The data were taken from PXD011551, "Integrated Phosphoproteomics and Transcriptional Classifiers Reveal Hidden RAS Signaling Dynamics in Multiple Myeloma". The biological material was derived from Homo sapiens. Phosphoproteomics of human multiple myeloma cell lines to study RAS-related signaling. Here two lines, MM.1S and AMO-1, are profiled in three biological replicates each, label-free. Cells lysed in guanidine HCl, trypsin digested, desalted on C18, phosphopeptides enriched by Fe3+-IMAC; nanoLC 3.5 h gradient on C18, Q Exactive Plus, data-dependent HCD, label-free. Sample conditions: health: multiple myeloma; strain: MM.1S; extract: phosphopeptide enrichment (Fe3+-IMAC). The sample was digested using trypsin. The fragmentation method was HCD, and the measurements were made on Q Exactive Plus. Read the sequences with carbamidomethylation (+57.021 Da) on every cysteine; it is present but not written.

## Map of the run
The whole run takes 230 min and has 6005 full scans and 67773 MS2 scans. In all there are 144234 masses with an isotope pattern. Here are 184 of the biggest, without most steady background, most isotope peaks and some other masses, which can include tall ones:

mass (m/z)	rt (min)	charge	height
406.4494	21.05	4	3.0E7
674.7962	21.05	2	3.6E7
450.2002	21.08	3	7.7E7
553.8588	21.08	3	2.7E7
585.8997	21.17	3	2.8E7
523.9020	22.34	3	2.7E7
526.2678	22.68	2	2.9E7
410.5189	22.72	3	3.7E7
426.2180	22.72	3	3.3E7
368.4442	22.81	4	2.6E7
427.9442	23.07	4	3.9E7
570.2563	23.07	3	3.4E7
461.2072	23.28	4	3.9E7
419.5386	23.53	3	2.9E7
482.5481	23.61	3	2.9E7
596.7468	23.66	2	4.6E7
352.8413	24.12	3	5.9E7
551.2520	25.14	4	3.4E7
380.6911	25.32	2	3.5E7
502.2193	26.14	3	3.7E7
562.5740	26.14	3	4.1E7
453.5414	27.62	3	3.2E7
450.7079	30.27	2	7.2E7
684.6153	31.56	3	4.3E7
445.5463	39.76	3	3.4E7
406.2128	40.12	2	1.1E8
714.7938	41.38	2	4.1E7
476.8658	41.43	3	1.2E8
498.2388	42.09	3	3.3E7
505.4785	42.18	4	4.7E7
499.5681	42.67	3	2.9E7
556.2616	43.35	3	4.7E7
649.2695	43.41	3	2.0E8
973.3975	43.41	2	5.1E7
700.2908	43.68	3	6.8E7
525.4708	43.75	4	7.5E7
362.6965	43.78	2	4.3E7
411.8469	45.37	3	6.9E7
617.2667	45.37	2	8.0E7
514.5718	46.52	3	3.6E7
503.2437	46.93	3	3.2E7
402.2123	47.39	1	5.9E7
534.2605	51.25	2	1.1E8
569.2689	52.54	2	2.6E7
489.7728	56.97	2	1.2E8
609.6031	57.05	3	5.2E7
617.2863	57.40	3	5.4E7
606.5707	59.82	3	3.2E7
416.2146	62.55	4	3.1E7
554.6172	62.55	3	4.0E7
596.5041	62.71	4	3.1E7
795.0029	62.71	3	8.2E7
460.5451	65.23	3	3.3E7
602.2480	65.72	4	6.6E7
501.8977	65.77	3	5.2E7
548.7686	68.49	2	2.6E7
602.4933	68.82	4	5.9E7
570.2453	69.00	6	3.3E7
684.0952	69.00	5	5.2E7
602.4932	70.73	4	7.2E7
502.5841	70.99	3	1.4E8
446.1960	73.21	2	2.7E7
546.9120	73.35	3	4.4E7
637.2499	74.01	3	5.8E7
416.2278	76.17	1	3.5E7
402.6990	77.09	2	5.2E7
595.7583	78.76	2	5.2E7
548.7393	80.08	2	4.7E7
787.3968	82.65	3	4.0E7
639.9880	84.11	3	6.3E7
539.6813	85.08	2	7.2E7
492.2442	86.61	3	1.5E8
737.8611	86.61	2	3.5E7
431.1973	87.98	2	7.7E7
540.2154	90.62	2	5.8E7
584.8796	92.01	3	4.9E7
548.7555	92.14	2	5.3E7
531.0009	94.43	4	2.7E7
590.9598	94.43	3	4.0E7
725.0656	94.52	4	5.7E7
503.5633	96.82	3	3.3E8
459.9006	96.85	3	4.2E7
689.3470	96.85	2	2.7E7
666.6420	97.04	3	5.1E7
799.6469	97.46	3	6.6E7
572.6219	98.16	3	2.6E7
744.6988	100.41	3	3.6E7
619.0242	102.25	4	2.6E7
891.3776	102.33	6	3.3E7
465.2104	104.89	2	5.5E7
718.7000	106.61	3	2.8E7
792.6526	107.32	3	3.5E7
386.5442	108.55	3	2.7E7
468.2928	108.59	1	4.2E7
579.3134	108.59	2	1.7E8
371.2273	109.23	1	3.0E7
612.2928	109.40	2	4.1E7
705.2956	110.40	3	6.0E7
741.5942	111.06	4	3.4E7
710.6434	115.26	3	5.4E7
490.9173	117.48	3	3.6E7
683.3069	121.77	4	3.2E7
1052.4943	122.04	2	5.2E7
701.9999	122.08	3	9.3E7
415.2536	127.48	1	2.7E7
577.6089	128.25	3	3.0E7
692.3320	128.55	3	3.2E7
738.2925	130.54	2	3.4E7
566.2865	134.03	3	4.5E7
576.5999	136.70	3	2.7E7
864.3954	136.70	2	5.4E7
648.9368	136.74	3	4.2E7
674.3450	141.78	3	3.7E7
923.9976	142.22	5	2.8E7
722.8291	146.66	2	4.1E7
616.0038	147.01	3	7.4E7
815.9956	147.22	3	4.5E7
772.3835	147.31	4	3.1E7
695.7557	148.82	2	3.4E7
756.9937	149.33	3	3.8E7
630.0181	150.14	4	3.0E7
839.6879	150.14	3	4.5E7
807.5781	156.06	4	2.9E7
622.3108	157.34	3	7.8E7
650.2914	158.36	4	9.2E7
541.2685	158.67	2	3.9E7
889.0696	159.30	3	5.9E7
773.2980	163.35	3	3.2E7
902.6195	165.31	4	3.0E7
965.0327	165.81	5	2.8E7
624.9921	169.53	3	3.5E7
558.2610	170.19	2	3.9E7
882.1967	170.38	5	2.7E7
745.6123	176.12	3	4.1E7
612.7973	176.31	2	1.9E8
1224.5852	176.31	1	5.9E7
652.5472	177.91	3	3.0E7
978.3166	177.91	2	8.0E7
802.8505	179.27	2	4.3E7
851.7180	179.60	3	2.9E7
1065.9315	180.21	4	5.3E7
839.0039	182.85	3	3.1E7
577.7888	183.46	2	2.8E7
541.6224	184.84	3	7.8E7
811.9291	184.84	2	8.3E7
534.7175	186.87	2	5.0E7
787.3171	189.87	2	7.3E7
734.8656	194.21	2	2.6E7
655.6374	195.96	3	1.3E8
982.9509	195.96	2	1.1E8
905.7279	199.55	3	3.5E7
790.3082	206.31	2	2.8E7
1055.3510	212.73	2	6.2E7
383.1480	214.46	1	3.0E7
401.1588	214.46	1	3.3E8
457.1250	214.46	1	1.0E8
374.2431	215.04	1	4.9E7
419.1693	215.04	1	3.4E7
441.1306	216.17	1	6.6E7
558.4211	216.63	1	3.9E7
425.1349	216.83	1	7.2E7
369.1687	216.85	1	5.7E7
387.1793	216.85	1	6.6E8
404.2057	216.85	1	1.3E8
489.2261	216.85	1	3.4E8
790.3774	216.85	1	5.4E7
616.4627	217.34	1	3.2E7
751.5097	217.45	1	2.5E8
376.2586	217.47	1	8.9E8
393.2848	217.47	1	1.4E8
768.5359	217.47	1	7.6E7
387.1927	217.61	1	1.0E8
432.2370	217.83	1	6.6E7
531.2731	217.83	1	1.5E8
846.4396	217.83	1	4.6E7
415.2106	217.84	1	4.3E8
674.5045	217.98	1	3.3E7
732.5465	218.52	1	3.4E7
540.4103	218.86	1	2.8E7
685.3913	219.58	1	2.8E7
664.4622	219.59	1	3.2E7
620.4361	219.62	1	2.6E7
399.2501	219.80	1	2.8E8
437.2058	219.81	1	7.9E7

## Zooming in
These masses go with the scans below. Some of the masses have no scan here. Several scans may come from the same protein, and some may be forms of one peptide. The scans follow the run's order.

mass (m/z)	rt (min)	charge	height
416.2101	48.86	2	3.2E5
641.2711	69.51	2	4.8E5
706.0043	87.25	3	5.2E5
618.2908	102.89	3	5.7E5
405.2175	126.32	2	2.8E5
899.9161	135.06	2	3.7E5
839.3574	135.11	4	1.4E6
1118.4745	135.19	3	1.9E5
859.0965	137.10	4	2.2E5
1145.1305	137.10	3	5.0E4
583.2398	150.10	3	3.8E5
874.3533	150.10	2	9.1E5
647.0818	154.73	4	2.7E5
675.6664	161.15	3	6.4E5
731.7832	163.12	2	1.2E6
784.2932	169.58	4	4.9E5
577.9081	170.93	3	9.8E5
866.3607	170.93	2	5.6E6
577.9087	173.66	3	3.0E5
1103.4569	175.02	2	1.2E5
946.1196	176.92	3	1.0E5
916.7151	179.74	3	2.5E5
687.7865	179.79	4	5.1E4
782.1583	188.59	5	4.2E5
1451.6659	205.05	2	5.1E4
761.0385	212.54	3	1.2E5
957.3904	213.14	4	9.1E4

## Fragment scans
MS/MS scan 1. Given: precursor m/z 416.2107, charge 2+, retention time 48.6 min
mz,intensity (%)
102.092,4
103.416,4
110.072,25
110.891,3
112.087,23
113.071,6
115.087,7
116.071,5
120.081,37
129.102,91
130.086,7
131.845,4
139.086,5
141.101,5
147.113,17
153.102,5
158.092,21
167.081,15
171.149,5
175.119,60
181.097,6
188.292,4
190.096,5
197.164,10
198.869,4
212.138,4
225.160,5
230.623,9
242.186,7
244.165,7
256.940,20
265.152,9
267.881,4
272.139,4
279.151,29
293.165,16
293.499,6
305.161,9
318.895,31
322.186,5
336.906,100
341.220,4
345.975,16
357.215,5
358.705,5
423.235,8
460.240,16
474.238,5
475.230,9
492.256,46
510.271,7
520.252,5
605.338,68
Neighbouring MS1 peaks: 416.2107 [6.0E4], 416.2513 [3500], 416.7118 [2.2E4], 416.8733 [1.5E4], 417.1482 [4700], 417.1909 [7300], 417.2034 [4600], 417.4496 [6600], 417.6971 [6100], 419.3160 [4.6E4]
Likeliest peptide: no peptide assigned

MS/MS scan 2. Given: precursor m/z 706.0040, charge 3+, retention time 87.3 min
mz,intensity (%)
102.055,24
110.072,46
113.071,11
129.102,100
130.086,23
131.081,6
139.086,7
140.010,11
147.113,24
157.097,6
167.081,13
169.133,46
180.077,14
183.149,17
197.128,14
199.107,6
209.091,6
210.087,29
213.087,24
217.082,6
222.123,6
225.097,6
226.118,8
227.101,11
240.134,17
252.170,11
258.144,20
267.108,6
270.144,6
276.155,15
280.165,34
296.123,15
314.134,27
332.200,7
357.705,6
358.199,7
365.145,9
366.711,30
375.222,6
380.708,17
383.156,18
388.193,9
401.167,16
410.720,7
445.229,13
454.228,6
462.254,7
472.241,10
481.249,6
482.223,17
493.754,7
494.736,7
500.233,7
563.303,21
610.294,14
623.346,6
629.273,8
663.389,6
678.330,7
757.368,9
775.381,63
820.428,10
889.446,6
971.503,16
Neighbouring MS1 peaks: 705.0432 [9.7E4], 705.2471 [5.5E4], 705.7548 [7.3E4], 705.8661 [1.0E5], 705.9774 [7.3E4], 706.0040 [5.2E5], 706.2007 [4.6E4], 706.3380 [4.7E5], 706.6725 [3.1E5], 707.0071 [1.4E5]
Likeliest peptide: ASS[Phospho]PIKQSHEPVPDTSVEK (prob. 45%); ASSPIKQS[Phospho]HEPVPDTSVEK (prob. 30%); AS[Phospho]SPIKQSHEPVPDTSVEK (prob. 15%)
Positional isomers that this scan does not fully resolve.
Fragment matches, taking the likeliest candidate: 147.113 = y(1) | 276.155 = y(2) | 375.222 = y(3) | 462.254 = y(4) | 563.303 = y(5) | 678.330 = y(6) | 775.381 = y(7) | 388.193 = y(7)^2 | 971.503 = y(9) | 129.102 = y(1)-H2O | 130.086 = y(1)-NH3 | 258.144 = y(2)-H2O | 358.199 = y(3)-NH3 | 445.229 = y(4)-NH3 | 757.368 = y(7)-H2O | 610.294 = y(11)-H2O^2 | 131.081 = a(2) | 296.123 = internal-PDT-H2O | 314.134 = internal-PDT | 401.167 = internal-PDTS | 481.249 = internal-KQSH | 500.233 = internal-PDTSV | 629.273 = internal-PDTSVE | 102.055 = immonium E | 110.072 = immonium H

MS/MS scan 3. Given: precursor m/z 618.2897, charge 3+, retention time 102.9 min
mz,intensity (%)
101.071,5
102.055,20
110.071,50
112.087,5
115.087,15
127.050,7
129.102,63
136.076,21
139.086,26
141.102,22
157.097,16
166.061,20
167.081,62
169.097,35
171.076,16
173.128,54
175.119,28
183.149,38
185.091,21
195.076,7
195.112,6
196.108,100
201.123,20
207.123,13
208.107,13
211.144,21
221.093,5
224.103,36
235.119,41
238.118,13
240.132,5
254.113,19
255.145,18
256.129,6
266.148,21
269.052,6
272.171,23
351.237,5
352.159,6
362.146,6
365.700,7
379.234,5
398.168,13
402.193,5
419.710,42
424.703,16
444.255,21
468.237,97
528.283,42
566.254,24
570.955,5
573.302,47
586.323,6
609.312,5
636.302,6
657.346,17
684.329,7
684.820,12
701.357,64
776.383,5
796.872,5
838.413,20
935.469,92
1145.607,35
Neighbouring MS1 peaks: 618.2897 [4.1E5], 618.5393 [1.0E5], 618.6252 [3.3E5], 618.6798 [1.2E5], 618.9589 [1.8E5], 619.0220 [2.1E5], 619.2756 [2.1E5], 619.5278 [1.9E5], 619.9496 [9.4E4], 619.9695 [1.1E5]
Likeliest peptide: TS[Phospho]PSSPAPLPHQEATPR (prob. 85%); TSPSS[Phospho]PAPLPHQEATPR (prob. 10%)
Positional isomers that this scan does not fully resolve.
Fragment matches, taking the likeliest candidate: 175.119 = y(1) | 272.171 = y(2) | 444.255 = y(4) | 573.302 = y(5) | 701.357 = y(6) | 838.413 = y(7) | 419.710 = y(7)^2 | 935.469 = y(8) | 468.237 = y(8)^2 | 1145.607 = y(10) | 657.346 = y(12)^2 | 269.052 = b(2) | 255.145 = y(2)-NH3 | 684.329 = y(6)-NH3 | 171.076 = b(2)-H3PO4 | 238.118 = internal-SPA-H2O | 256.129 = internal-SPA | 266.148 = internal-PAP | 379.234 = internal-PAPL | 101.071 = immonium Q | 102.055 = immonium E | 110.071 = immonium H | 112.087 = immonium R-NH3

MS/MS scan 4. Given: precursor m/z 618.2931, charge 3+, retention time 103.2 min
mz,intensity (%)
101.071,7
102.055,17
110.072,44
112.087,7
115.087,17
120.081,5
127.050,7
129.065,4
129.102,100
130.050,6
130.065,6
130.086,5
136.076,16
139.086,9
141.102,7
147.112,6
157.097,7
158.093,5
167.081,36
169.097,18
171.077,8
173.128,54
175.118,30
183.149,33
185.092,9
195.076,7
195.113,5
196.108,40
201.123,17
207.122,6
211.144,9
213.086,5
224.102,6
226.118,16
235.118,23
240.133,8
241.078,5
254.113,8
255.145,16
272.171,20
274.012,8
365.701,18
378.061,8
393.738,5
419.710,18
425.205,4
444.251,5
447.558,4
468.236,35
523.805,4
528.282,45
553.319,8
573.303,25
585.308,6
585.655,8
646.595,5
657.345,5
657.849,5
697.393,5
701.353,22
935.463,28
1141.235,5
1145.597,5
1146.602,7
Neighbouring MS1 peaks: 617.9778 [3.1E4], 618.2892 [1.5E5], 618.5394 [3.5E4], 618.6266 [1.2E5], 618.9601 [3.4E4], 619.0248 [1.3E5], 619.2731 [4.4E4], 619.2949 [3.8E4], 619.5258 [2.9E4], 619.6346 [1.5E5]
The same precursor as scan 3 and at about the same time. Shared peaks include that scan's y(4), y(5), y(6), y(7)^2, y(8), y(8)^2, y(10) and y(12)^2.
Likeliest peptide: TS[Phospho]PSSPAPLPHQEATPR (prob. 65%); TSPSS[Phospho]PAPLPHQEATPR (prob. 20%); TSPS[Phospho]SPAPLPHQEATPR (prob. 10%)
Positional isomers that this scan does not fully resolve.
Fragment matches, taking the likeliest candidate: 175.118 = y(1) | 272.171 = y(2) | 444.251 = y(4) | 573.303 = y(5) | 701.353 = y(6) | 419.710 = y(7)^2 | 935.463 = y(8) | 468.236 = y(8)^2 | 1145.597 = y(10) | 657.345 = y(12)^2 | 158.093 = y(1)-NH3 | 255.145 = y(2)-NH3 | 171.077 = b(2)-H3PO4 | 101.071 = immonium Q | 102.055 = immonium E | 110.072 = immonium H | 112.087 = immonium R-NH3 | 657.849 = y(12)^2+i | 1146.602 = y(10)+i

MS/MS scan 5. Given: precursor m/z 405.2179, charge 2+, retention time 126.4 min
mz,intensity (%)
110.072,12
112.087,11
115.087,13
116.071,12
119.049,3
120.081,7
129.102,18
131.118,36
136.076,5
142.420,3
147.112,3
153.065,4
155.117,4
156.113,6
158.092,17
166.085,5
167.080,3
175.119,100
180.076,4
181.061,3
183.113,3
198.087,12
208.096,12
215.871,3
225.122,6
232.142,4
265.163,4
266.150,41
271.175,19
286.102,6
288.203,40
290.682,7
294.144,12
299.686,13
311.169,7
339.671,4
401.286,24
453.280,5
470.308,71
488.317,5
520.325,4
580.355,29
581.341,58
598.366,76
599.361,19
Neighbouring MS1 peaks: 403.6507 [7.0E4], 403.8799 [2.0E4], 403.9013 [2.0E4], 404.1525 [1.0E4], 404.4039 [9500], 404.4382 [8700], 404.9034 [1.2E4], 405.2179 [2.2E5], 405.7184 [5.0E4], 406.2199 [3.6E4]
Likeliest peptide: unidentified

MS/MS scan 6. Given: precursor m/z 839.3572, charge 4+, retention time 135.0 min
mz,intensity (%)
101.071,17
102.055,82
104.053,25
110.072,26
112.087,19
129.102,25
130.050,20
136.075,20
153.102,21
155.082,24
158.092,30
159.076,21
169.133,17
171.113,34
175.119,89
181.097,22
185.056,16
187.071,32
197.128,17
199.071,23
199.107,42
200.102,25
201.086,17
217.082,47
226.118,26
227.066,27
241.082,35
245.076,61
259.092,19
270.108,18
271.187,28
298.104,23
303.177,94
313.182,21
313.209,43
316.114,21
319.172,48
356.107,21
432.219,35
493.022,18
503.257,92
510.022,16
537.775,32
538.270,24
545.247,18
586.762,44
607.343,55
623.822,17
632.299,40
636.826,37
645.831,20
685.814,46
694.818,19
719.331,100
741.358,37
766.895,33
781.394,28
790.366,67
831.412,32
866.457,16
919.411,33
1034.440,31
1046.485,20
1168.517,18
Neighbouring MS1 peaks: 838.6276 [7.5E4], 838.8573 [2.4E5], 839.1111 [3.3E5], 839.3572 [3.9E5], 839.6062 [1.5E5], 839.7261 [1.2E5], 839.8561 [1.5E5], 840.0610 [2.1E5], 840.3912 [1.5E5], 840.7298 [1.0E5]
Likeliest peptide: RRPGAS[Phospho]PTGETPTIEEGEEDEDEASEAEGAR via the M+2 peak (prob. 85%); RRPGASPTGET[Phospho]PTIEEGEEDEDEASEAEGAR via the M+2 peak (prob. 5%); RRPGASPT[Phospho]GETPTIEEGEEDEDEASEAEGAR via the M+2 peak (prob. 5%)
Positional isomers that this scan does not fully resolve.
Fragment matches, taking the likeliest candidate: 175.119 = y(1) | 303.177 = y(3) | 432.219 = y(4) | 503.257 = y(5) | 632.299 = y(6) | 719.331 = y(7) | 790.366 = y(8) | 919.411 = y(9) | 1034.440 = y(10) | 313.209 = b(2) | 545.247 = b(10)^2 | 694.818 = b(13)^2 | 158.092 = y(1)-NH3 | 607.343 = b(6)-H3PO4 | 586.762 = b(11)-H2O^2 | 645.831 = b(13)-H3PO4^2 | 685.814 = b(13)-H2O^2 | 766.895 = b(15)-H3PO4^2 | 831.412 = b(16)-H3PO4^2 | 1046.485 = b(20)-H3PO4^2 | 1168.517 = b(22)-H3PO4^2 | 155.082 = internal-PG | 159.076 = internal-TG | 171.113 = internal-PT-CO | 181.097 = internal-PT-H2O | 187.071 = internal-GE | 199.071 = internal-SE-H2O | 199.107 = internal-PT | 201.086 = internal-EA | 217.082 = internal-SE | 226.118 = internal-PGA | 227.066 = internal-ED-H2O | 241.082 = internal-EE-H2O | 245.076 = internal-ED | 259.092 = internal-EE | 298.104 = internal-EEG-H2O | 316.114 = internal-EEG | 102.055 = immonium E | 112.087 = immonium R-NH3

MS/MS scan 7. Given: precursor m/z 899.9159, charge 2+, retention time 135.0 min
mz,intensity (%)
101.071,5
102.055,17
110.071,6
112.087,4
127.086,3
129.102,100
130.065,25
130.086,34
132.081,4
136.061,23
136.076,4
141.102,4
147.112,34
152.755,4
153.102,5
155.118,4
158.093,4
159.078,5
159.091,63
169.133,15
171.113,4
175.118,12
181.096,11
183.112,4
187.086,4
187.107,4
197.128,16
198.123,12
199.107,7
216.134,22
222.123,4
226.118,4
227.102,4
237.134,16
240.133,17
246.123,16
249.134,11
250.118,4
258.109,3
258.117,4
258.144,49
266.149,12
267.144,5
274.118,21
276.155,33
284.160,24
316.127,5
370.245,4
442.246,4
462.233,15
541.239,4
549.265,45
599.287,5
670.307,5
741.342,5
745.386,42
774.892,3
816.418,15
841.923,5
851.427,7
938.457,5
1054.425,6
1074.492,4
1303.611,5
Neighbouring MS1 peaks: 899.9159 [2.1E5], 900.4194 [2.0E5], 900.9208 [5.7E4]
Likeliest peptide: KSS[Phospho]LTQEEAPVSWEK (prob. 75%); KS[Phospho]SLTQEEAPVSWEK (prob. 15%); KSSLT[Phospho]QEEAPVSWEK (prob. 5%)
Positional isomers that this scan does not fully resolve.
Fragment matches, taking the likeliest candidate: 147.112 = y(1) | 276.155 = y(2) | 462.233 = y(3) | 549.265 = y(4) | 745.386 = y(6) | 816.418 = y(7) | 1074.492 = y(9) | 1303.611 = y(11) | 216.134 = b(2) | 129.102 = y(1)-H2O | 130.086 = y(1)-NH3 | 258.144 = y(2)-H2O | 198.123 = b(2)-H2O | 199.107 = b(2)-NH3 | 169.133 = internal-PV-CO | 187.107 = internal-VS | 197.128 = internal-PV | 246.123 = internal-SW-CO | 258.109 = internal-QE | 266.149 = internal-PVS-H2O | 274.118 = internal-SW | 284.160 = internal-PVS | 316.127 = internal-WE | 101.071 = immonium Q | 102.055 = immonium E | 159.091 = immonium W

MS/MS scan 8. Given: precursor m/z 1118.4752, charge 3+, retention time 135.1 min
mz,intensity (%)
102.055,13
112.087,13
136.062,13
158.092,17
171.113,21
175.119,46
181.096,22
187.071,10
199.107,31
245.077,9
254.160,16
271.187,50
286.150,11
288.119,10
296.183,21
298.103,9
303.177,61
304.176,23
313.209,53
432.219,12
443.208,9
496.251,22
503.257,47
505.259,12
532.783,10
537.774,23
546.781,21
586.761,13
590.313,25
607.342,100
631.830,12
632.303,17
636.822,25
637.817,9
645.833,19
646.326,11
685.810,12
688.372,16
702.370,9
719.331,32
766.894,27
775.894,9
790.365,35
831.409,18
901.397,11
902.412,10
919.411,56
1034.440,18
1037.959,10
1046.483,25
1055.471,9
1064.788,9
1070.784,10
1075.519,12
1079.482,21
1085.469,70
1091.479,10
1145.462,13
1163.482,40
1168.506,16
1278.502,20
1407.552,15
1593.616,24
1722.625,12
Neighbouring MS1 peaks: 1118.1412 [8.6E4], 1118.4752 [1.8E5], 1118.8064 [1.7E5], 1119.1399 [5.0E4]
Likeliest peptide: RRPGAS[Phospho]PTGETPTIEEGEEDEDEASEAEGAR via the M+1 peak (prob. 90%); RRPGASPTGET[Phospho]PTIEEGEEDEDEASEAEGAR via the M+1 peak (prob. 5%)
Positional isomers that this scan does not fully resolve.
Fragment matches, taking the likeliest candidate: 175.119 = y(1) | 303.177 = y(3) | 432.219 = y(4) | 503.257 = y(5) | 632.303 = y(6) | 719.331 = y(7) | 790.365 = y(8) | 919.411 = y(9) | 1034.440 = y(10) | 1163.482 = y(11) | 1278.502 = y(12) | 1407.552 = y(13) | 1593.616 = y(15) | 313.209 = b(2) | 1037.959 = b(19)^2 | 158.092 = y(1)-NH3 | 286.150 = y(3)-NH3 | 901.397 = y(9)-H2O | 1145.462 = y(11)-H2O | 296.183 = b(2)-NH3 | 607.342 = b(6)-H3PO4 | 304.176 = b(6)-H3PO4^2 | 443.208 = b(8)-H2O^2 | 496.251 = b(10)-H3PO4^2 | 546.781 = b(11)-H3PO4^2 | 586.761 = b(11)-H2O^2 | 645.833 = b(13)-H3PO4^2 | 685.810 = b(13)-H2O^2 | 702.370 = b(14)-H3PO4^2 | 766.894 = b(15)-H3PO4^2 | 831.409 = b(16)-H3PO4^2 | 1046.483 = b(20)-H3PO4^2 | 1168.506 = b(22)-H3PO4^2 | 171.113 = internal-PT-CO | 181.096 = internal-PT-H2O | 187.071 = internal-GE | 199.107 = internal-PT | 245.077 = internal-ED | 254.160 = internal-RP | 288.119 = internal-TGE | 102.055 = immonium E | 112.087 = immonium R-NH3

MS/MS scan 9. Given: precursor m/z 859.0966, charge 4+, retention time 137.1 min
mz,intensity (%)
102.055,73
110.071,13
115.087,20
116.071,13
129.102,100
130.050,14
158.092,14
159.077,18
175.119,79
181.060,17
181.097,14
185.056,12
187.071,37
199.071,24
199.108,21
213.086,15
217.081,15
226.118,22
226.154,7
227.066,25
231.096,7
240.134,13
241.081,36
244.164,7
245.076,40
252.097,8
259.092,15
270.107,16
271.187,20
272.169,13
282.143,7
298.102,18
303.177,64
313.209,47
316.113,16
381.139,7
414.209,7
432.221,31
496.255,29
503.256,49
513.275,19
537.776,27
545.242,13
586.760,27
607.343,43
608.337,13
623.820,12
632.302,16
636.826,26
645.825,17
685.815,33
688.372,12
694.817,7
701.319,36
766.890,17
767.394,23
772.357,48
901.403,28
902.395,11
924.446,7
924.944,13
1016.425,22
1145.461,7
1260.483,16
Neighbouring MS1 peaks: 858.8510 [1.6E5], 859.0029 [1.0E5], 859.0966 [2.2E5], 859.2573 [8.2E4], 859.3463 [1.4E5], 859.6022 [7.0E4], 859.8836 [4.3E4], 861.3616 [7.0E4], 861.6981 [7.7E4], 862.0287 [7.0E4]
Likeliest peptide: RRPGAS[Phospho]PTGETPTIEEGEEDEDEAS[Phospho]EAEGAR via the M+1 peak (prob. 95%)
Fragment matches: 175.119 = y(1) | 303.177 = y(3) | 432.221 = y(4) | 503.256 = y(5) | 632.302 = y(6) | 313.209 = b(2) | 545.242 = b(10)^2 | 694.817 = b(13)^2 | 158.092 = y(1)-NH3 | 414.209 = y(4)-H2O | 701.319 = y(7)-H3PO4 | 772.357 = y(8)-H3PO4 | 901.403 = y(9)-H3PO4 | 1016.425 = y(10)-H3PO4 | 1145.461 = y(11)-H3PO4 | 1260.483 = y(12)-H3PO4 | 607.343 = b(6)-H3PO4 | 496.255 = b(10)-H3PO4^2 | 586.760 = b(11)-H2O^2 | 645.825 = b(13)-H3PO4^2 | 685.815 = b(13)-H2O^2 | 766.890 = b(15)-H3PO4^2 | 924.446 = b(18)-H3PO4^2 | 159.077 = internal-TG | 181.097 = internal-PT-H2O | 187.071 = internal-GE | 199.108 = internal-PT | 213.086 = internal-ET-H2O | 217.081 = internal-ED-CO | 226.118 = internal-PGA | 227.066 = internal-ED-H2O | 231.096 = internal-ET | 241.081 = internal-EE-H2O | 245.076 = internal-ED | 259.092 = internal-EE | 298.102 = internal-EEG-H2O | 316.113 = internal-EEG | 102.055 = immonium E | 767.394 = b(15)-H3PO4^2+i | 924.944 = b(18)-H3PO4^2+i

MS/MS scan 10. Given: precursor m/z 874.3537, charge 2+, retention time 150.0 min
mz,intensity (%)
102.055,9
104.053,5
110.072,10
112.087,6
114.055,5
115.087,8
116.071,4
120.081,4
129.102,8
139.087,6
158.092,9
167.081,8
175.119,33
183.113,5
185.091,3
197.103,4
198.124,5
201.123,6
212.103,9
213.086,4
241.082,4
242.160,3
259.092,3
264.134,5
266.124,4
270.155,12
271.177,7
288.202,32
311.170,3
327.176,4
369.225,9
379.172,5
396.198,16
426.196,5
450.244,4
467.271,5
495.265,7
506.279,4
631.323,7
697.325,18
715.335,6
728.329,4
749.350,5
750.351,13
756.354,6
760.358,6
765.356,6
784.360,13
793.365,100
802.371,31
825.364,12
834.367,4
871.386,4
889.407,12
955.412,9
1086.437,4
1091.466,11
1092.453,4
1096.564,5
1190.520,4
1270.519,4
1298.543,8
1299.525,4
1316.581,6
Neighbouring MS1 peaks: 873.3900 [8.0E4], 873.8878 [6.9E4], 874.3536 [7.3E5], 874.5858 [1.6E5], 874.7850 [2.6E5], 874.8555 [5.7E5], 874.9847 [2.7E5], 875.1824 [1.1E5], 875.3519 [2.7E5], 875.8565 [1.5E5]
Likeliest peptide: [Acetyl]-ARGS[Phospho]VSDEEM[Oxidation]MELR (prob. 85%); [Acetyl]-ARGSVS[Phospho]DEEMM[Oxidation]ELR (prob. 5%); [Acetyl]-ARGSVS[Phospho]DEEM[Oxidation]MELR (prob. 5%)
Positional isomers that this scan does not fully resolve.
Fragment matches, taking the likeliest candidate: 175.119 = y(1) | 288.202 = y(2) | 114.055 = b(1) | 270.155 = b(2) | 327.176 = b(3) | 158.092 = y(1)-NH3 | 271.177 = y(2)-NH3 | 631.323 = y(5)-CH4SO | 889.407 = y(7)-CH4SO | 1091.466 = y(9)-CH4SO | 396.198 = b(4)-H3PO4 | 495.265 = b(5)-H3PO4 | 697.325 = b(7)-H3PO4 | 955.412 = b(9)-H3PO4 | 242.160 = a(2) | 825.364 = parent-H3PO4^2 | 102.055 = immonium E | 104.053 = immonium M | 112.087 = immonium R-NH3

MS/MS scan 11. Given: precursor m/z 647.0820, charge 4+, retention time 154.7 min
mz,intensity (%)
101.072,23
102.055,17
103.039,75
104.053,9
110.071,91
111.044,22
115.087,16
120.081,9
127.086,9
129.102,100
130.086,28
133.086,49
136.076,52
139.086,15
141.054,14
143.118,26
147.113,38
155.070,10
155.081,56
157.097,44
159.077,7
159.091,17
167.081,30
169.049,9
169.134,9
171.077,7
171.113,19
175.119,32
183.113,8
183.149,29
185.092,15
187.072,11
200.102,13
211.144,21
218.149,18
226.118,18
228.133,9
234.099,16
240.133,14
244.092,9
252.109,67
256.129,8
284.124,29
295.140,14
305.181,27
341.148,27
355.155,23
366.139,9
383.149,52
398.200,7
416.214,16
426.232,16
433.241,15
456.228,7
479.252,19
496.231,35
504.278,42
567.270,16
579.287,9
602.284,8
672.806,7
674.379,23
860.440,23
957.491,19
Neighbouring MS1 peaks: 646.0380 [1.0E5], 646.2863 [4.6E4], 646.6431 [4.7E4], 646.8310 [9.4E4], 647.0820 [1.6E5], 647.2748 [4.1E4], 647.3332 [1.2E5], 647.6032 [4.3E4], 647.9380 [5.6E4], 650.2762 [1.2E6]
Likeliest peptide: GGHMIAVS[Phospho]PQKQVITPGEGIAQSAK via the M+1 peak (prob. 90%); GGHMIAVSPQKQVIT[Phospho]PGEGIAQSAK via the M+1 peak (prob. 5%)
Positional isomers that this scan does not fully resolve.
Fragment matches, taking the likeliest candidate: 147.113 = y(1) | 218.149 = y(2) | 305.181 = y(3) | 433.241 = y(4) | 504.278 = y(5) | 674.379 = y(7) | 860.440 = y(9) | 957.491 = y(10) | 479.252 = y(10)^2 | 252.109 = b(3) | 383.149 = b(4) | 496.231 = b(5) | 567.270 = b(6) | 129.102 = y(1)-H2O | 130.086 = y(1)-NH3 | 416.214 = y(4)-NH3 | 234.099 = b(3)-H2O | 355.155 = a(4) | 244.092 = internal-GEG | 256.129 = internal-TPG | 284.124 = internal-PGE | 101.072 = immonium Q | 102.055 = immonium E | 104.053 = immonium M | 110.071 = immonium H

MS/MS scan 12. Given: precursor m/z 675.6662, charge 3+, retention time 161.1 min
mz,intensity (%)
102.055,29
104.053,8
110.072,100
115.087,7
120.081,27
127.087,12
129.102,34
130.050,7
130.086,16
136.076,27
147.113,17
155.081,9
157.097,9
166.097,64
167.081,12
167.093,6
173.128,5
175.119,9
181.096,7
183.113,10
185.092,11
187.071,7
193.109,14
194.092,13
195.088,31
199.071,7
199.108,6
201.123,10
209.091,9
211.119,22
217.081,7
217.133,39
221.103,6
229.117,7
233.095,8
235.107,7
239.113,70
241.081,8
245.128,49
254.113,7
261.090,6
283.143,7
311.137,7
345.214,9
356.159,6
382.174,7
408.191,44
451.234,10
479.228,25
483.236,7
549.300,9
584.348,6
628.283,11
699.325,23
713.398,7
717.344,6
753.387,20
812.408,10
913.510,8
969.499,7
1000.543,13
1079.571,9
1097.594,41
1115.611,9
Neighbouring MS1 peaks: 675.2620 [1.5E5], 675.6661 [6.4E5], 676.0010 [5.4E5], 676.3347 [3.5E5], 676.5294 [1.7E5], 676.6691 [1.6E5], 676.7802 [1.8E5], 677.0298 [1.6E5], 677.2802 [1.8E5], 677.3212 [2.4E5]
Likeliest peptide: HTPFYALPSSLERT[Phospho]PTK (prob. 90%)
Fragment matches: 147.113 = y(1) | 345.214 = y(3) | 239.113 = b(2) | 483.236 = b(4) | 717.344 = b(6) | 129.102 = y(1)-H2O | 130.086 = y(1)-NH3 | 584.348 = y(5)-H3PO4 | 713.398 = y(6)-H3PO4 | 913.510 = y(8)-H3PO4 | 1000.543 = y(9)-H3PO4 | 1097.594 = y(10)-H3PO4 | 549.300 = y(10)-H3PO4^2 | 221.103 = b(2)-H2O | 628.283 = b(5)-H2O | 699.325 = b(6)-H2O | 812.408 = b(7)-H2O | 211.119 = a(2) | 157.097 = internal-PS-CO | 167.081 = internal-PS-H2O | 173.128 = internal-SL-CO | 181.096 = internal-TP-H2O | 183.113 = internal-SL-H2O | 185.092 = internal-PS | 199.108 = internal-TP | 201.123 = internal-SL | 217.133 = internal-PF-CO | 235.107 = internal-YA | 245.128 = internal-PF | 283.143 = internal-FY-CO | 311.137 = internal-FY | 382.174 = internal-FYA | 408.191 = internal-PFY | 479.228 = internal-PFYA | 102.055 = immonium E | 110.072 = immonium H | 120.081 = immonium F | 136.076 = immonium Y

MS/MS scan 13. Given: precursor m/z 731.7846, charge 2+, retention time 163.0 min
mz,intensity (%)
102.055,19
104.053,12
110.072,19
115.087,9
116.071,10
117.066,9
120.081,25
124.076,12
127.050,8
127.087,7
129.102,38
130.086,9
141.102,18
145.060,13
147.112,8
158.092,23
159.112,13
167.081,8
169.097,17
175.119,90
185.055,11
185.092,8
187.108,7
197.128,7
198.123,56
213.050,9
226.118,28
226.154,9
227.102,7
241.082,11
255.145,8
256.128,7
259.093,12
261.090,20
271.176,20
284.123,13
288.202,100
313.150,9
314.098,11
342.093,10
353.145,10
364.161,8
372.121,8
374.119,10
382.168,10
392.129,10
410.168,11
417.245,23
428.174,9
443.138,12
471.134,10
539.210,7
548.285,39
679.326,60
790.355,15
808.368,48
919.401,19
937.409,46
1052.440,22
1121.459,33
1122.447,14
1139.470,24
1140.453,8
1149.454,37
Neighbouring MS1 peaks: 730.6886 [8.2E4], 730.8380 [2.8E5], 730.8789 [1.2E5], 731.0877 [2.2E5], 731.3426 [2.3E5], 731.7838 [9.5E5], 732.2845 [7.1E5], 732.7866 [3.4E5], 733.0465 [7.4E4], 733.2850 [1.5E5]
Likeliest peptide: GS[Phospho]VSDEEMMELR (prob. 80%); GSVS[Phospho]DEEMMELR (prob. 20%)
Positional isomers that this scan does not fully resolve.
Fragment matches, taking the likeliest candidate: 175.119 = y(1) | 288.202 = y(2) | 417.245 = y(3) | 548.285 = y(4) | 679.326 = y(5) | 808.368 = y(6) | 937.409 = y(7) | 1052.440 = y(8) | 1139.470 = y(9) | 158.092 = y(1)-NH3 | 271.176 = y(2)-NH3 | 790.355 = y(6)-H2O | 919.401 = y(7)-H2O | 1121.459 = y(9)-H2O | 1122.447 = y(9)-NH3 | 127.050 = b(2)-H3PO4 | 226.118 = b(3)-H3PO4 | 313.150 = b(4)-H3PO4 | 428.174 = b(5)-H3PO4 | 159.112 = internal-VS-CO | 169.097 = internal-VS-H2O | 187.108 = internal-VS | 241.082 = internal-EE-H2O | 259.093 = internal-EE | 261.090 = internal-EM | 374.119 = internal-DEE | 392.129 = internal-EMM | 102.055 = immonium E | 104.053 = immonium M

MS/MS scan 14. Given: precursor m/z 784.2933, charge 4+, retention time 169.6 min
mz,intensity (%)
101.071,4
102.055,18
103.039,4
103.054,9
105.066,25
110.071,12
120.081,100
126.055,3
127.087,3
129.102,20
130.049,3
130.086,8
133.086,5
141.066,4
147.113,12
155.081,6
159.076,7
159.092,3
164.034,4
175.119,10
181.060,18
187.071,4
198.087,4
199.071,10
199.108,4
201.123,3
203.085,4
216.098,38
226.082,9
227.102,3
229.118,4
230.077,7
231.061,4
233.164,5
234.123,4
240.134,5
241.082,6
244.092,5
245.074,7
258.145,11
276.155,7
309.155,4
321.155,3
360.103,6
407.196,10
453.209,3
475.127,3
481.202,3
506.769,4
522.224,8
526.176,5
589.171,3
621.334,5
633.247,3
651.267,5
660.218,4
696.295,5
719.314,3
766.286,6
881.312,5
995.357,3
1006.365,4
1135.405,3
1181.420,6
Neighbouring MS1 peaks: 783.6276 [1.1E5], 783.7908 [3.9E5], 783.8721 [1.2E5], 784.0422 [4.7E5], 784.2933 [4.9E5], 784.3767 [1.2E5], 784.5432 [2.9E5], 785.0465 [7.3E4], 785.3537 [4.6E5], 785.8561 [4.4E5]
Likeliest peptide: SQLDDHPES[Phospho]DDEENFIDANDDEDMEK via the M+2 peak (prob. 90%)
Fragment matches: 147.113 = y(1) | 276.155 = y(2) | 407.196 = y(3) | 522.224 = y(4) | 651.267 = y(5) | 766.286 = y(6) | 881.312 = y(7) | 995.357 = y(8) | 1181.420 = y(10) | 216.098 = b(2) | 696.295 = b(6) | 660.218 = b(11)^2 | 129.102 = y(1)-H2O | 130.086 = y(1)-NH3 | 258.145 = y(2)-H2O | 633.247 = y(5)-H2O | 198.087 = b(2)-H2O | 199.071 = b(2)-NH3 | 159.076 = internal-DA-CO | 187.071 = internal-DA | 199.108 = internal-PE-CO | 201.123 = internal-LD-CO | 226.082 = internal-EN-H2O | 227.102 = internal-PE | 229.118 = internal-LD | 230.077 = internal-ND | 231.061 = internal-DD | 244.092 = internal-EN | 245.074 = internal-DE | 360.103 = internal-DDE | 475.127 = internal-DDED | 481.202 = internal-LDDH | 101.071 = immonium Q | 102.055 = immonium E | 110.071 = immonium H | 120.081 = immonium F

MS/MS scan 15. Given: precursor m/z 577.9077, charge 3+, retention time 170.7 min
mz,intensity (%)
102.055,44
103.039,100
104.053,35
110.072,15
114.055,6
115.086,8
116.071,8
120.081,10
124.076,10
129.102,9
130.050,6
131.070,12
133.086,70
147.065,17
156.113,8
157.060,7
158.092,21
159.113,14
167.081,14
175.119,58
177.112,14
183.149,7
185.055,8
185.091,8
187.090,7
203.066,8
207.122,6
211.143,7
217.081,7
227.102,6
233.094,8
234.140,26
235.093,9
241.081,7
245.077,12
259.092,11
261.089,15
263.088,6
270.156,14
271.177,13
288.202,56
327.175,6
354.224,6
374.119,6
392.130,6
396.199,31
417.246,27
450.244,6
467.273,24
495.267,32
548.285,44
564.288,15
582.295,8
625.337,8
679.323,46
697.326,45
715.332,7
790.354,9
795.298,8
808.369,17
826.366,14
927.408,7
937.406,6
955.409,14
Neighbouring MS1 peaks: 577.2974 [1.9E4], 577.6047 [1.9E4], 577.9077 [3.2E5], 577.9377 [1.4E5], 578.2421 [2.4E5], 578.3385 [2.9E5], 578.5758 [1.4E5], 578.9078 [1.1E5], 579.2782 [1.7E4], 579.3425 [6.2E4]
Compared with scan 10, the neutral mass is about 15.99 Da lighter. Recurring here: that scan's b(1), b(2), b(3), y(1) and y(2).
Likeliest peptide: [Acetyl]-ARGS[Phospho]VSDEEMMELR (prob. 95%)
Fragment matches: 175.119 = y(1) | 288.202 = y(2) | 417.246 = y(3) | 548.285 = y(4) | 679.323 = y(5) | 808.369 = y(6) | 937.406 = y(7) | 114.055 = b(1) | 270.156 = b(2) | 327.175 = b(3) | 795.298 = b(7) | 158.092 = y(1)-NH3 | 271.177 = y(2)-NH3 | 790.354 = y(6)-H2O | 396.199 = b(4)-H3PO4 | 495.267 = b(5)-H3PO4 | 582.295 = b(6)-H3PO4 | 697.326 = b(7)-H3PO4 | 826.366 = b(8)-H3PO4 | 955.409 = b(9)-H3PO4 | 185.055 = internal-SD-H2O | 203.066 = internal-SD | 217.081 = internal-DE-CO | 233.094 = internal-EM-CO | 235.093 = internal-MM-CO | 241.081 = internal-EE-H2O | 245.077 = internal-DE | 259.092 = internal-EE | 261.089 = internal-EM | 263.088 = internal-MM | 374.119 = internal-DEE | 392.130 = internal-EMM | 102.055 = immonium E | 104.053 = immonium M

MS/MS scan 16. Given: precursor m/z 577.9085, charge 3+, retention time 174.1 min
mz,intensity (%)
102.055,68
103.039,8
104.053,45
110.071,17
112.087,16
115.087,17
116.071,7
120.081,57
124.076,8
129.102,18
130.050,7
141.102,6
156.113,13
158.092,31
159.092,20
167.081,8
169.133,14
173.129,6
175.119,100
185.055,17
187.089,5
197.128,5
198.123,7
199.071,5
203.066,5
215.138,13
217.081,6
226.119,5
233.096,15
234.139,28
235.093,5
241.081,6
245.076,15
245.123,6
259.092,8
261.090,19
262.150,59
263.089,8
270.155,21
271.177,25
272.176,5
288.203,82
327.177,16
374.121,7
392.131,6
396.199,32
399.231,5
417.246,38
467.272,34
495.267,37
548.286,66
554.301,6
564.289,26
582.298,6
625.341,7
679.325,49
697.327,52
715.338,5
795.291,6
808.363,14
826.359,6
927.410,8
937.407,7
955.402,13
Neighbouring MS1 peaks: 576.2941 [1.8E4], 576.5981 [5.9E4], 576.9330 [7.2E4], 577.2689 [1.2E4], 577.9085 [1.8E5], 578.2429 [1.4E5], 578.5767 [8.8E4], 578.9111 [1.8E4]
Same precursor as scan 15, but 3 min later. Shared peaks include that scan's b(3), y(1), y(2), y(3), y(4), y(5), y(6) and y(7).
Likeliest peptide: [Acetyl]-ARGS[Phospho]VSDEEMMELR (prob. 95%)
Fragment matches: 175.119 = y(1) | 288.203 = y(2) | 417.246 = y(3) | 548.286 = y(4) | 679.325 = y(5) | 808.363 = y(6) | 937.407 = y(7) | 270.155 = b(2) | 327.177 = b(3) | 158.092 = y(1)-NH3 | 271.177 = y(2)-NH3 | 399.231 = y(3)-H2O | 396.199 = b(4)-H3PO4 | 495.267 = b(5)-H3PO4 | 582.298 = b(6)-H3PO4 | 697.327 = b(7)-H3PO4 | 955.402 = b(9)-H3PO4 | 185.055 = internal-SD-H2O | 203.066 = internal-SD | 217.081 = internal-DE-CO | 233.096 = internal-EM-CO | 235.093 = internal-MM-CO | 241.081 = internal-EE-H2O | 245.076 = internal-DE | 259.092 = internal-EE | 261.090 = internal-EM | 263.089 = internal-MM | 374.121 = internal-DEE | 392.131 = internal-EMM | 102.055 = immonium E | 104.053 = immonium M | 112.087 = immonium R-NH3

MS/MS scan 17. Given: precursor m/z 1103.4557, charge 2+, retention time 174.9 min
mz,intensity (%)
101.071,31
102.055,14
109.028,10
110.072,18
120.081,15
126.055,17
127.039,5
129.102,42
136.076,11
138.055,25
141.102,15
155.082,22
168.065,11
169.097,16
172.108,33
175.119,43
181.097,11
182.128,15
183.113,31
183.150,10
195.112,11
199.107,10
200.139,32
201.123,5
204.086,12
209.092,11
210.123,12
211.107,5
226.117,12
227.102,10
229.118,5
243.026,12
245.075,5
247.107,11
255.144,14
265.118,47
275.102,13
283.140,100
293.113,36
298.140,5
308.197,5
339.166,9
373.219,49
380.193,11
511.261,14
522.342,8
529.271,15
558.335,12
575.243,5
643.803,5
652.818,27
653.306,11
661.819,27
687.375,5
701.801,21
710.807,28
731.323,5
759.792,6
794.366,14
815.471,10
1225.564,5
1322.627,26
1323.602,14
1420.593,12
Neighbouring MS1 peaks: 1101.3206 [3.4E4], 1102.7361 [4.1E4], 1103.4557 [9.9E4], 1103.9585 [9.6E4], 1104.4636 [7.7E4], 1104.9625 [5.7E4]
Likeliest peptide: unknown

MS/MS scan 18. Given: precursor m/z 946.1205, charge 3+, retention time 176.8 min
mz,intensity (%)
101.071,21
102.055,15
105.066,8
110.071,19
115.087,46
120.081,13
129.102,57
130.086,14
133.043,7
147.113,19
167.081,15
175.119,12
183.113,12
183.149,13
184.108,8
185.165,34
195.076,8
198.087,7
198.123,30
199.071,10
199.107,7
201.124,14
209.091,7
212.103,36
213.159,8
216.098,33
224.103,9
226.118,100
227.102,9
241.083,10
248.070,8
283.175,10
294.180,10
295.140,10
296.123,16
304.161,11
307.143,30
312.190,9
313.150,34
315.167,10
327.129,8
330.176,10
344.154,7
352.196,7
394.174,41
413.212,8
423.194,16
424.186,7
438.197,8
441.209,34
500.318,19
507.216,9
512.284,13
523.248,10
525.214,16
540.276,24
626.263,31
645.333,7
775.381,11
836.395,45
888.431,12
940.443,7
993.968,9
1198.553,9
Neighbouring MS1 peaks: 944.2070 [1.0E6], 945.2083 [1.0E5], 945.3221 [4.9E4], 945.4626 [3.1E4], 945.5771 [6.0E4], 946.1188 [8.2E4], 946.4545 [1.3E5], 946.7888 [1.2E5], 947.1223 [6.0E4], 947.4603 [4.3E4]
Likeliest peptide: IVPQSQVPNPES[Phospho]PGKSFQPITMSCK (prob. 80%); IVPQSQVPNPESPGKS[Phospho]FQPITMSCK (prob. 10%)
Positional isomers that this scan does not fully resolve.
Fragment matches, taking the likeliest candidate: 147.113 = y(1) | 307.143 = y(2) | 394.174 = y(3) | 525.214 = y(4) | 626.263 = y(5) | 836.395 = y(7) | 1198.553 = y(10) | 213.159 = b(2) | 129.102 = y(1)-H2O | 130.086 = y(1)-NH3 | 775.381 = y(14)-H3PO4^2 | 888.431 = y(16)-H3PO4^2 | 993.968 = y(18)-H3PO4^2 | 185.165 = a(2) | 940.443 = parent-NH3^3 | 283.175 = internal-PGK | 294.180 = internal-PIT-H2O | 295.140 = internal-PQS-H2O | 312.190 = internal-PIT | 313.150 = internal-PQS | 315.167 = internal-SQV | 344.154 = internal-QSQ | 438.197 = internal-PNPE | 441.209 = internal-PQSQ | 540.276 = internal-PQSQV | 645.333 = internal-PGKSFQ | 101.071 = immonium Q | 102.055 = immonium E | 120.081 = immonium F | 133.043 = immonium C(cam)

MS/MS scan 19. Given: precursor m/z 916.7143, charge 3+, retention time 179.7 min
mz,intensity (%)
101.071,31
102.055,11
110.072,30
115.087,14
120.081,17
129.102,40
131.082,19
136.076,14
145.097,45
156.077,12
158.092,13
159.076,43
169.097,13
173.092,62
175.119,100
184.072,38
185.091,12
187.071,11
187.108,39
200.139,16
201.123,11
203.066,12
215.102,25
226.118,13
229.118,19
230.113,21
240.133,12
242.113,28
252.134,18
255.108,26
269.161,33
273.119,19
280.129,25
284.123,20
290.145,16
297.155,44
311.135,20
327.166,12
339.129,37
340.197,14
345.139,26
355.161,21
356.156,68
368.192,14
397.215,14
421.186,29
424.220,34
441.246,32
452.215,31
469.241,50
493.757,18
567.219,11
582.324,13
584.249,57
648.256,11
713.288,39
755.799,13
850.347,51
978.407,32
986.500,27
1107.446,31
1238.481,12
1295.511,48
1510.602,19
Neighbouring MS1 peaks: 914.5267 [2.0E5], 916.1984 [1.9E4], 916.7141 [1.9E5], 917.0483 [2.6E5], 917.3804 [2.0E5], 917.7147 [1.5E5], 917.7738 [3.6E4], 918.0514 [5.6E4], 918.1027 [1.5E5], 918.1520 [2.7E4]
Likeliest peptide: TAS[Phospho]NIIDVSAADSQGMEQHEYMDR (prob. 90%); TASNIIDVS[Phospho]AADSQGMEQHEYMDR (prob. 5%)
Positional isomers that this scan does not fully resolve.
Fragment matches, taking the likeliest candidate: 175.119 = y(1) | 290.145 = y(2) | 421.186 = y(3) | 584.249 = y(4) | 713.288 = y(5) | 850.347 = y(6) | 978.407 = y(7) | 1107.446 = y(8) | 1238.481 = y(9) | 1295.511 = y(10) | 648.256 = y(10)^2 | 1510.602 = y(12) | 755.799 = y(12)^2 | 173.092 = b(2) | 567.219 = b(5) | 158.092 = y(1)-NH3 | 273.119 = y(2)-NH3 | 242.113 = b(3)-H3PO4 | 356.156 = b(4)-H3PO4 | 469.241 = b(5)-H3PO4 | 582.324 = b(6)-H3PO4 | 145.097 = a(2) | 131.082 = internal-SA-CO | 159.076 = internal-SA | 169.097 = internal-VS-H2O | 187.071 = internal-AD | 187.108 = internal-VS | 201.123 = internal-ID-CO | 203.066 = internal-DS | 215.102 = internal-DV | 229.118 = internal-ID | 230.113 = internal-SAA | 345.139 = internal-SAAD | 101.071 = immonium Q | 102.055 = immonium E | 110.072 = immonium H | 136.076 = immonium Y

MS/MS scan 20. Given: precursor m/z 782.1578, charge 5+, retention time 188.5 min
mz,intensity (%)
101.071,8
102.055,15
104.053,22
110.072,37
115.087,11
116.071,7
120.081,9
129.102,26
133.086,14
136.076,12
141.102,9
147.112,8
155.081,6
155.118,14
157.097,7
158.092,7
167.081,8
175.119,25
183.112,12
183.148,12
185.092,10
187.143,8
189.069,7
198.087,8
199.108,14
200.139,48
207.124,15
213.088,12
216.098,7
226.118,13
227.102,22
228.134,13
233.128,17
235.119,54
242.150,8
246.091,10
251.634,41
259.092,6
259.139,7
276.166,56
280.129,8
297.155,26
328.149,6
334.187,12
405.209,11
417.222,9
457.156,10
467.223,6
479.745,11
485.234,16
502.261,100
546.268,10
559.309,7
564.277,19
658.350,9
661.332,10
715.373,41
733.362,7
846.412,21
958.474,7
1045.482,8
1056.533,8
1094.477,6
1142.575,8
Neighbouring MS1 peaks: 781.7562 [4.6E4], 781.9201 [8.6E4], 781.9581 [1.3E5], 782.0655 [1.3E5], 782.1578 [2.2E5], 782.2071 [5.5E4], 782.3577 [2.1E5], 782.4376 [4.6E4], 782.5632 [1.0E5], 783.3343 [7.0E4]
Likeliest peptide: NIS[Phospho]AGSLGSLLGHHHGQGAES[Phospho]DPHVTEPLMGGVPETR via the M+2 peak (prob. 15%); NIS[Phospho]AGSLGSLLGHHHGQGAESDPHVT[Phospho]EPLMGGVPETR via the M+2 peak (prob. 10%); NIS[Phospho]AGSLGS[Phospho]LLGHHHGQGAESDPHVTEPLMGGVPETR via the M+2 peak (prob. 10%); NIS[Phospho]AGS[Phospho]LGSLLGHHHGQGAESDPHVTEPLMGGVPETR via the M+2 peak (prob. 10%)
Positional isomers that this scan does not fully resolve.
Fragment matches, taking the likeliest candidate: 175.119 = y(1) | 276.166 = y(2) | 405.209 = y(3) | 502.261 = y(4) | 251.634 = y(4)^2 | 658.350 = y(6) | 715.373 = y(7) | 846.412 = y(8) | 228.134 = b(2) | 158.092 = y(1)-NH3 | 259.139 = y(2)-NH3 | 485.234 = y(4)-NH3 | 297.155 = b(3)-H3PO4 | 1094.477 = b(22)-H3PO4^2 | 200.139 = a(2) | 129.102 = internal-GV-CO | 157.097 = internal-GV | 185.092 = internal-DP-CO | 189.069 = internal-MG | 198.087 = internal-AGS-H2O | 199.108 = internal-EP-CO | 207.124 = internal-PH-CO | 213.088 = internal-DP | 216.098 = internal-AGS | 227.102 = internal-EP | 235.119 = internal-PH | 246.091 = internal-MGG | 328.149 = internal-TEP | 334.187 = internal-PHV | 467.223 = internal-HVTE | 564.277 = internal-PHVTE | 661.332 = internal-PHVTEP | 101.071 = immonium Q | 102.055 = immonium E | 104.053 = immonium M | 110.072 = immonium H

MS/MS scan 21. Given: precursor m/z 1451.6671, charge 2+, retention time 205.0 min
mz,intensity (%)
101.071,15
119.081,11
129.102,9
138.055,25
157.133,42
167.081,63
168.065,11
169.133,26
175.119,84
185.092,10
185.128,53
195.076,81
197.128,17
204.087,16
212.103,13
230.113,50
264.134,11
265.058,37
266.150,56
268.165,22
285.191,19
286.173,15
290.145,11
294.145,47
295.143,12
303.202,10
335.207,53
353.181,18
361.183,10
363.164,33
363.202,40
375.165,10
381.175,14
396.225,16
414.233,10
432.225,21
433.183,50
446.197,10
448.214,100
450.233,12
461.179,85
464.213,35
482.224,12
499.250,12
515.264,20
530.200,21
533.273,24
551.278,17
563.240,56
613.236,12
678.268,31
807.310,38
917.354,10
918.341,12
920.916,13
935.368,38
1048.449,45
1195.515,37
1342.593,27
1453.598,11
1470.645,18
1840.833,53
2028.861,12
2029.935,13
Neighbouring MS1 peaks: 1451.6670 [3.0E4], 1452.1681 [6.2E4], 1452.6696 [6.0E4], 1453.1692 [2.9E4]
Likeliest peptide: ALTQPS[Phospho]PVSTPSSVQFFLQEDDSADR (prob. 65%); ALTQPSPVST[Phospho]PSSVQFFLQEDDSADR (prob. 25%); ALTQPSPVS[Phospho]TPSSVQFFLQEDDSADR (prob. 10%)
Positional isomers that this scan does not fully resolve.
Fragment matches, taking the likeliest candidate: 175.119 = y(1) | 290.145 = y(2) | 361.183 = y(3) | 448.214 = y(4) | 563.240 = y(5) | 678.268 = y(6) | 807.310 = y(7) | 935.368 = y(8) | 1048.449 = y(9) | 1195.515 = y(10) | 1342.593 = y(11) | 1470.645 = y(12) | 1840.833 = y(16) | 920.916 = y(16)^2 | 185.128 = b(2) | 286.173 = b(3) | 414.233 = b(4) | 917.354 = y(8)-H2O | 918.341 = y(8)-NH3 | 268.165 = b(3)-H2O | 396.225 = b(4)-H2O | 157.133 = a(2) | 167.081 = internal-PS-H2O | 169.133 = internal-PV-CO | 185.092 = internal-PS | 197.128 = internal-PV | 212.103 = internal-TQ-H2O | 230.113 = internal-TQ | 265.058 = internal-PS[Phospho] | 295.143 = internal-FF | 461.179 = internal-PS[Phospho]PV | 499.250 = internal-PSSVQ | 101.071 = immonium Q

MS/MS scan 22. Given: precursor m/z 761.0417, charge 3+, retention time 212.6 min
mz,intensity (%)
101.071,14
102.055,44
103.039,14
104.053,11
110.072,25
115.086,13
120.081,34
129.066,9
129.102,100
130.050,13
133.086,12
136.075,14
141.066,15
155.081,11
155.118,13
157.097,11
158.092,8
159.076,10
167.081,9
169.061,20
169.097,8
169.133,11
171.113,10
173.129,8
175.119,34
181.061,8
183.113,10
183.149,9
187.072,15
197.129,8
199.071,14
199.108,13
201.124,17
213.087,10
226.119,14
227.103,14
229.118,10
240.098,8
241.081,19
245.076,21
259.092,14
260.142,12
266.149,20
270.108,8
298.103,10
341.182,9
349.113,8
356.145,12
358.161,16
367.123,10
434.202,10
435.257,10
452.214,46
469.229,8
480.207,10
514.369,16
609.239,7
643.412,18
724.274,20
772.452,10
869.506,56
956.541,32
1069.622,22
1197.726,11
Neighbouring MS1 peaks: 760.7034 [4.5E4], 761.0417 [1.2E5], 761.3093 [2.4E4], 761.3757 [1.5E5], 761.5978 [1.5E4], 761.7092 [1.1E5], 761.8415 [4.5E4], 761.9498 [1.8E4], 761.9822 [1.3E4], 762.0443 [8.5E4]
Likeliest peptide: EGES[Phospho]LEDLMKLSPEELLLR (prob. 99%)
Fragment matches: 175.119 = y(1) | 514.369 = y(4) | 643.412 = y(5) | 772.452 = y(6) | 869.506 = y(7) | 435.257 = y(7)^2 | 956.541 = y(8) | 1069.622 = y(9) | 1197.726 = y(10) | 187.072 = b(2) | 158.092 = y(1)-NH3 | 169.061 = b(2)-H2O | 298.103 = b(3)-H2O | 102.055 = a(1) | 159.076 = a(2) | 356.145 = internal-PEE | 358.161 = internal-LED | 469.229 = internal-PEEL | 104.053 = immonium M

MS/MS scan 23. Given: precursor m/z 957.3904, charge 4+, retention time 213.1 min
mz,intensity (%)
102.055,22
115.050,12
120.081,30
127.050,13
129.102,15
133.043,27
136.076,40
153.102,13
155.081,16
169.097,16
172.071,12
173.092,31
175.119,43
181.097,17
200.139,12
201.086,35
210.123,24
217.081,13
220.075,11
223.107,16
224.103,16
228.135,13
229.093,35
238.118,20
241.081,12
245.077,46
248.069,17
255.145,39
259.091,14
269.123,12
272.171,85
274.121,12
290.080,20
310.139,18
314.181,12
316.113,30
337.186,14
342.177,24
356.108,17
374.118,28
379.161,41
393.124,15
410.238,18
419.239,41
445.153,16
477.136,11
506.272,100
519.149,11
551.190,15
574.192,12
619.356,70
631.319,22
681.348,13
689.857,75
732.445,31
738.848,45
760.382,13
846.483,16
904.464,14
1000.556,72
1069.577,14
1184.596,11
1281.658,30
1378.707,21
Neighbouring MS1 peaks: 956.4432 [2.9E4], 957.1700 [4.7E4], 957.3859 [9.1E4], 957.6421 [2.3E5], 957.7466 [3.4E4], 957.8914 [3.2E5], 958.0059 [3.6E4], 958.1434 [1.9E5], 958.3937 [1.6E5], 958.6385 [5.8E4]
Likeliest peptide: AEDEECENDGVGGNLLCS[Phospho]YGTPPDS[Phospho]PGNLLSFPR (prob. 50%); AEDEECENDGVGGNLLCSY[Phospho]GTPPDS[Phospho]PGNLLSFPR (prob. 20%); AEDEECENDGVGGNLLCSYGT[Phospho]PPDS[Phospho]PGNLLSFPR (prob. 20%)
Positional isomers that this scan does not fully resolve.
Fragment matches, taking the likeliest candidate: 175.119 = y(1) | 272.171 = y(2) | 419.239 = y(3) | 210.123 = y(3)^2 | 506.272 = y(4) | 619.356 = y(5) | 732.445 = y(6) | 846.483 = y(7) | 1000.556 = y(9) | 738.848 = y(13)^2 | 201.086 = b(2) | 316.113 = b(3) | 445.153 = b(4) | 574.192 = b(5) | 255.145 = y(2)-NH3 | 1069.577 = y(10)-H3PO4 | 1184.596 = y(11)-H3PO4 | 1281.658 = y(12)-H3PO4 | 1378.707 = y(13)-H3PO4 | 689.857 = y(13)-H3PO4^2 | 173.092 = a(2) | 115.050 = internal-GG | 155.081 = internal-PG | 172.071 = internal-GN | 200.139 = internal-NL-CO | 217.081 = internal-ED-CO | 228.135 = internal-NL | 229.093 = internal-GGN | 241.081 = internal-EE-H2O | 245.077 = internal-ED | 259.091 = internal-EE | 269.123 = internal-PGN | 274.121 = internal-LC | 290.080 = internal-EC | 310.139 = internal-PPD | 342.177 = internal-GGNL | 356.108 = internal-EDE-H2O | 374.118 = internal-EDE | 477.136 = internal-PPDS[Phospho] | 519.149 = internal-CEND | 102.055 = immonium E | 120.081 = immonium F | 133.043 = immonium C(cam) | 136.076 = immonium Y

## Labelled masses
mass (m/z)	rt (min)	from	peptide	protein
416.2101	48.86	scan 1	unlabelled	-
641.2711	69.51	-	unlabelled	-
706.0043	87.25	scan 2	ASS[Phospho]PIKQSHEPVPDTSVEK (site uncertain)	YEATS2
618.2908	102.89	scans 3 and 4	TS[Phospho]PSSPAPLPHQEATPR (site uncertain)	SLC4A2
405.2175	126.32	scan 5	unlabelled	-
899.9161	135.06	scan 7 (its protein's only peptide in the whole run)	KSS[Phospho]LTQEEAPVSWEK (site uncertain)	ASXL2 (rests on one peptide)
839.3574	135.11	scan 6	RRPGAS[Phospho]PTGETPTIEEGEEDEDEASEAEGAR via the M+2 peak (site uncertain)	SLC4A2
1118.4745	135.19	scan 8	RRPGAS[Phospho]PTGETPTIEEGEEDEDEASEAEGAR via the M+1 peak (site uncertain)	SLC4A2
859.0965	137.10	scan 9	RRPGAS[Phospho]PTGETPTIEEGEEDEDEAS[Phospho]EAEGAR via the M+1 peak	SLC4A2
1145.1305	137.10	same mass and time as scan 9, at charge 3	RRPGAS[Phospho]PTGETPTIEEGEEDEDEAS[Phospho]EAEGAR via the M+1 peak	SLC4A2
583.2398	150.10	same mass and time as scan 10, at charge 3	[Acetyl]-ARGS[Phospho]VSDEEM[Oxidation]MELR (site uncertain)	LCP1
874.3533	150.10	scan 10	[Acetyl]-ARGS[Phospho]VSDEEM[Oxidation]MELR (site uncertain)	LCP1
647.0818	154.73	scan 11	GGHMIAVS[Phospho]PQKQVITPGEGIAQSAK via the M+1 peak (site uncertain)	YEATS2
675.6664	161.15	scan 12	HTPFYALPSSLERT[Phospho]PTK	YEATS2
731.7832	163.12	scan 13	GS[Phospho]VSDEEMMELR (site uncertain)	LCP1
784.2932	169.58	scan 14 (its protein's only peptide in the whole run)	SQLDDHPES[Phospho]DDEENFIDANDDEDMEK via the M+2 peak	CEBPZ (rests on one peptide)
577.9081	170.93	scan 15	[Acetyl]-ARGS[Phospho]VSDEEMMELR	LCP1
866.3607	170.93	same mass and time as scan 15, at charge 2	[Acetyl]-ARGS[Phospho]VSDEEMMELR	LCP1
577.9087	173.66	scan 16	[Acetyl]-ARGS[Phospho]VSDEEMMELR	LCP1
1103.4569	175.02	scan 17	unlabelled	-
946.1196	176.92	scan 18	IVPQSQVPNPES[Phospho]PGKSFQPITMSCK (site uncertain)	YEATS2
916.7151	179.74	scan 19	TAS[Phospho]NIIDVSAADSQGMEQHEYMDR (site uncertain)	LAMTOR1
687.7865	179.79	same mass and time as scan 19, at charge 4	TAS[Phospho]NIIDVSAADSQGMEQHEYMDR (site uncertain)	LAMTOR1
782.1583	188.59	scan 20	NIS[Phospho]AGSLGSLLGHHHGQGAES[Phospho]DPHVTEPLMGGVPETR via the M+2 peak (only a guess)	SLC4A2, if the peptide is right
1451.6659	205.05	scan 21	ALTQPS[Phospho]PVSTPSSVQFFLQEDDSADR (site uncertain)	SLC4A2
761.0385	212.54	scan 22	EGES[Phospho]LEDLMKLSPEELLLR	LCP1
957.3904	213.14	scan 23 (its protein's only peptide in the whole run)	AEDEECENDGVGGNLLCS[Phospho]YGTPPDS[Phospho]PGNLLSFPR (site uncertain)	PIP4K2B (rests on one peptide)

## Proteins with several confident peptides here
- Scans 2, 11, 12 and 18: 4 peptides of YEATS domain-containing protein 2 (YEATS2, Q9ULM3). These scans cover residues 365-383, 394-410, 436-460 and 620-644 of its 1422 residues.
- Scans 3, 4, 6, 8, 9 and 21: 3 peptides of Anion exchange protein 2 (SLC4A2, P04920). These scans cover residues 108-164 and 169-185 of its 1241 residues. Scan 20 may belong here too.
- Scans 10, 13, 15, 16 and 22: 3 peptides of Plastin-2 (LCP1, P13796). These scans cover residues 2-15 and 254-272 of its 627 residues.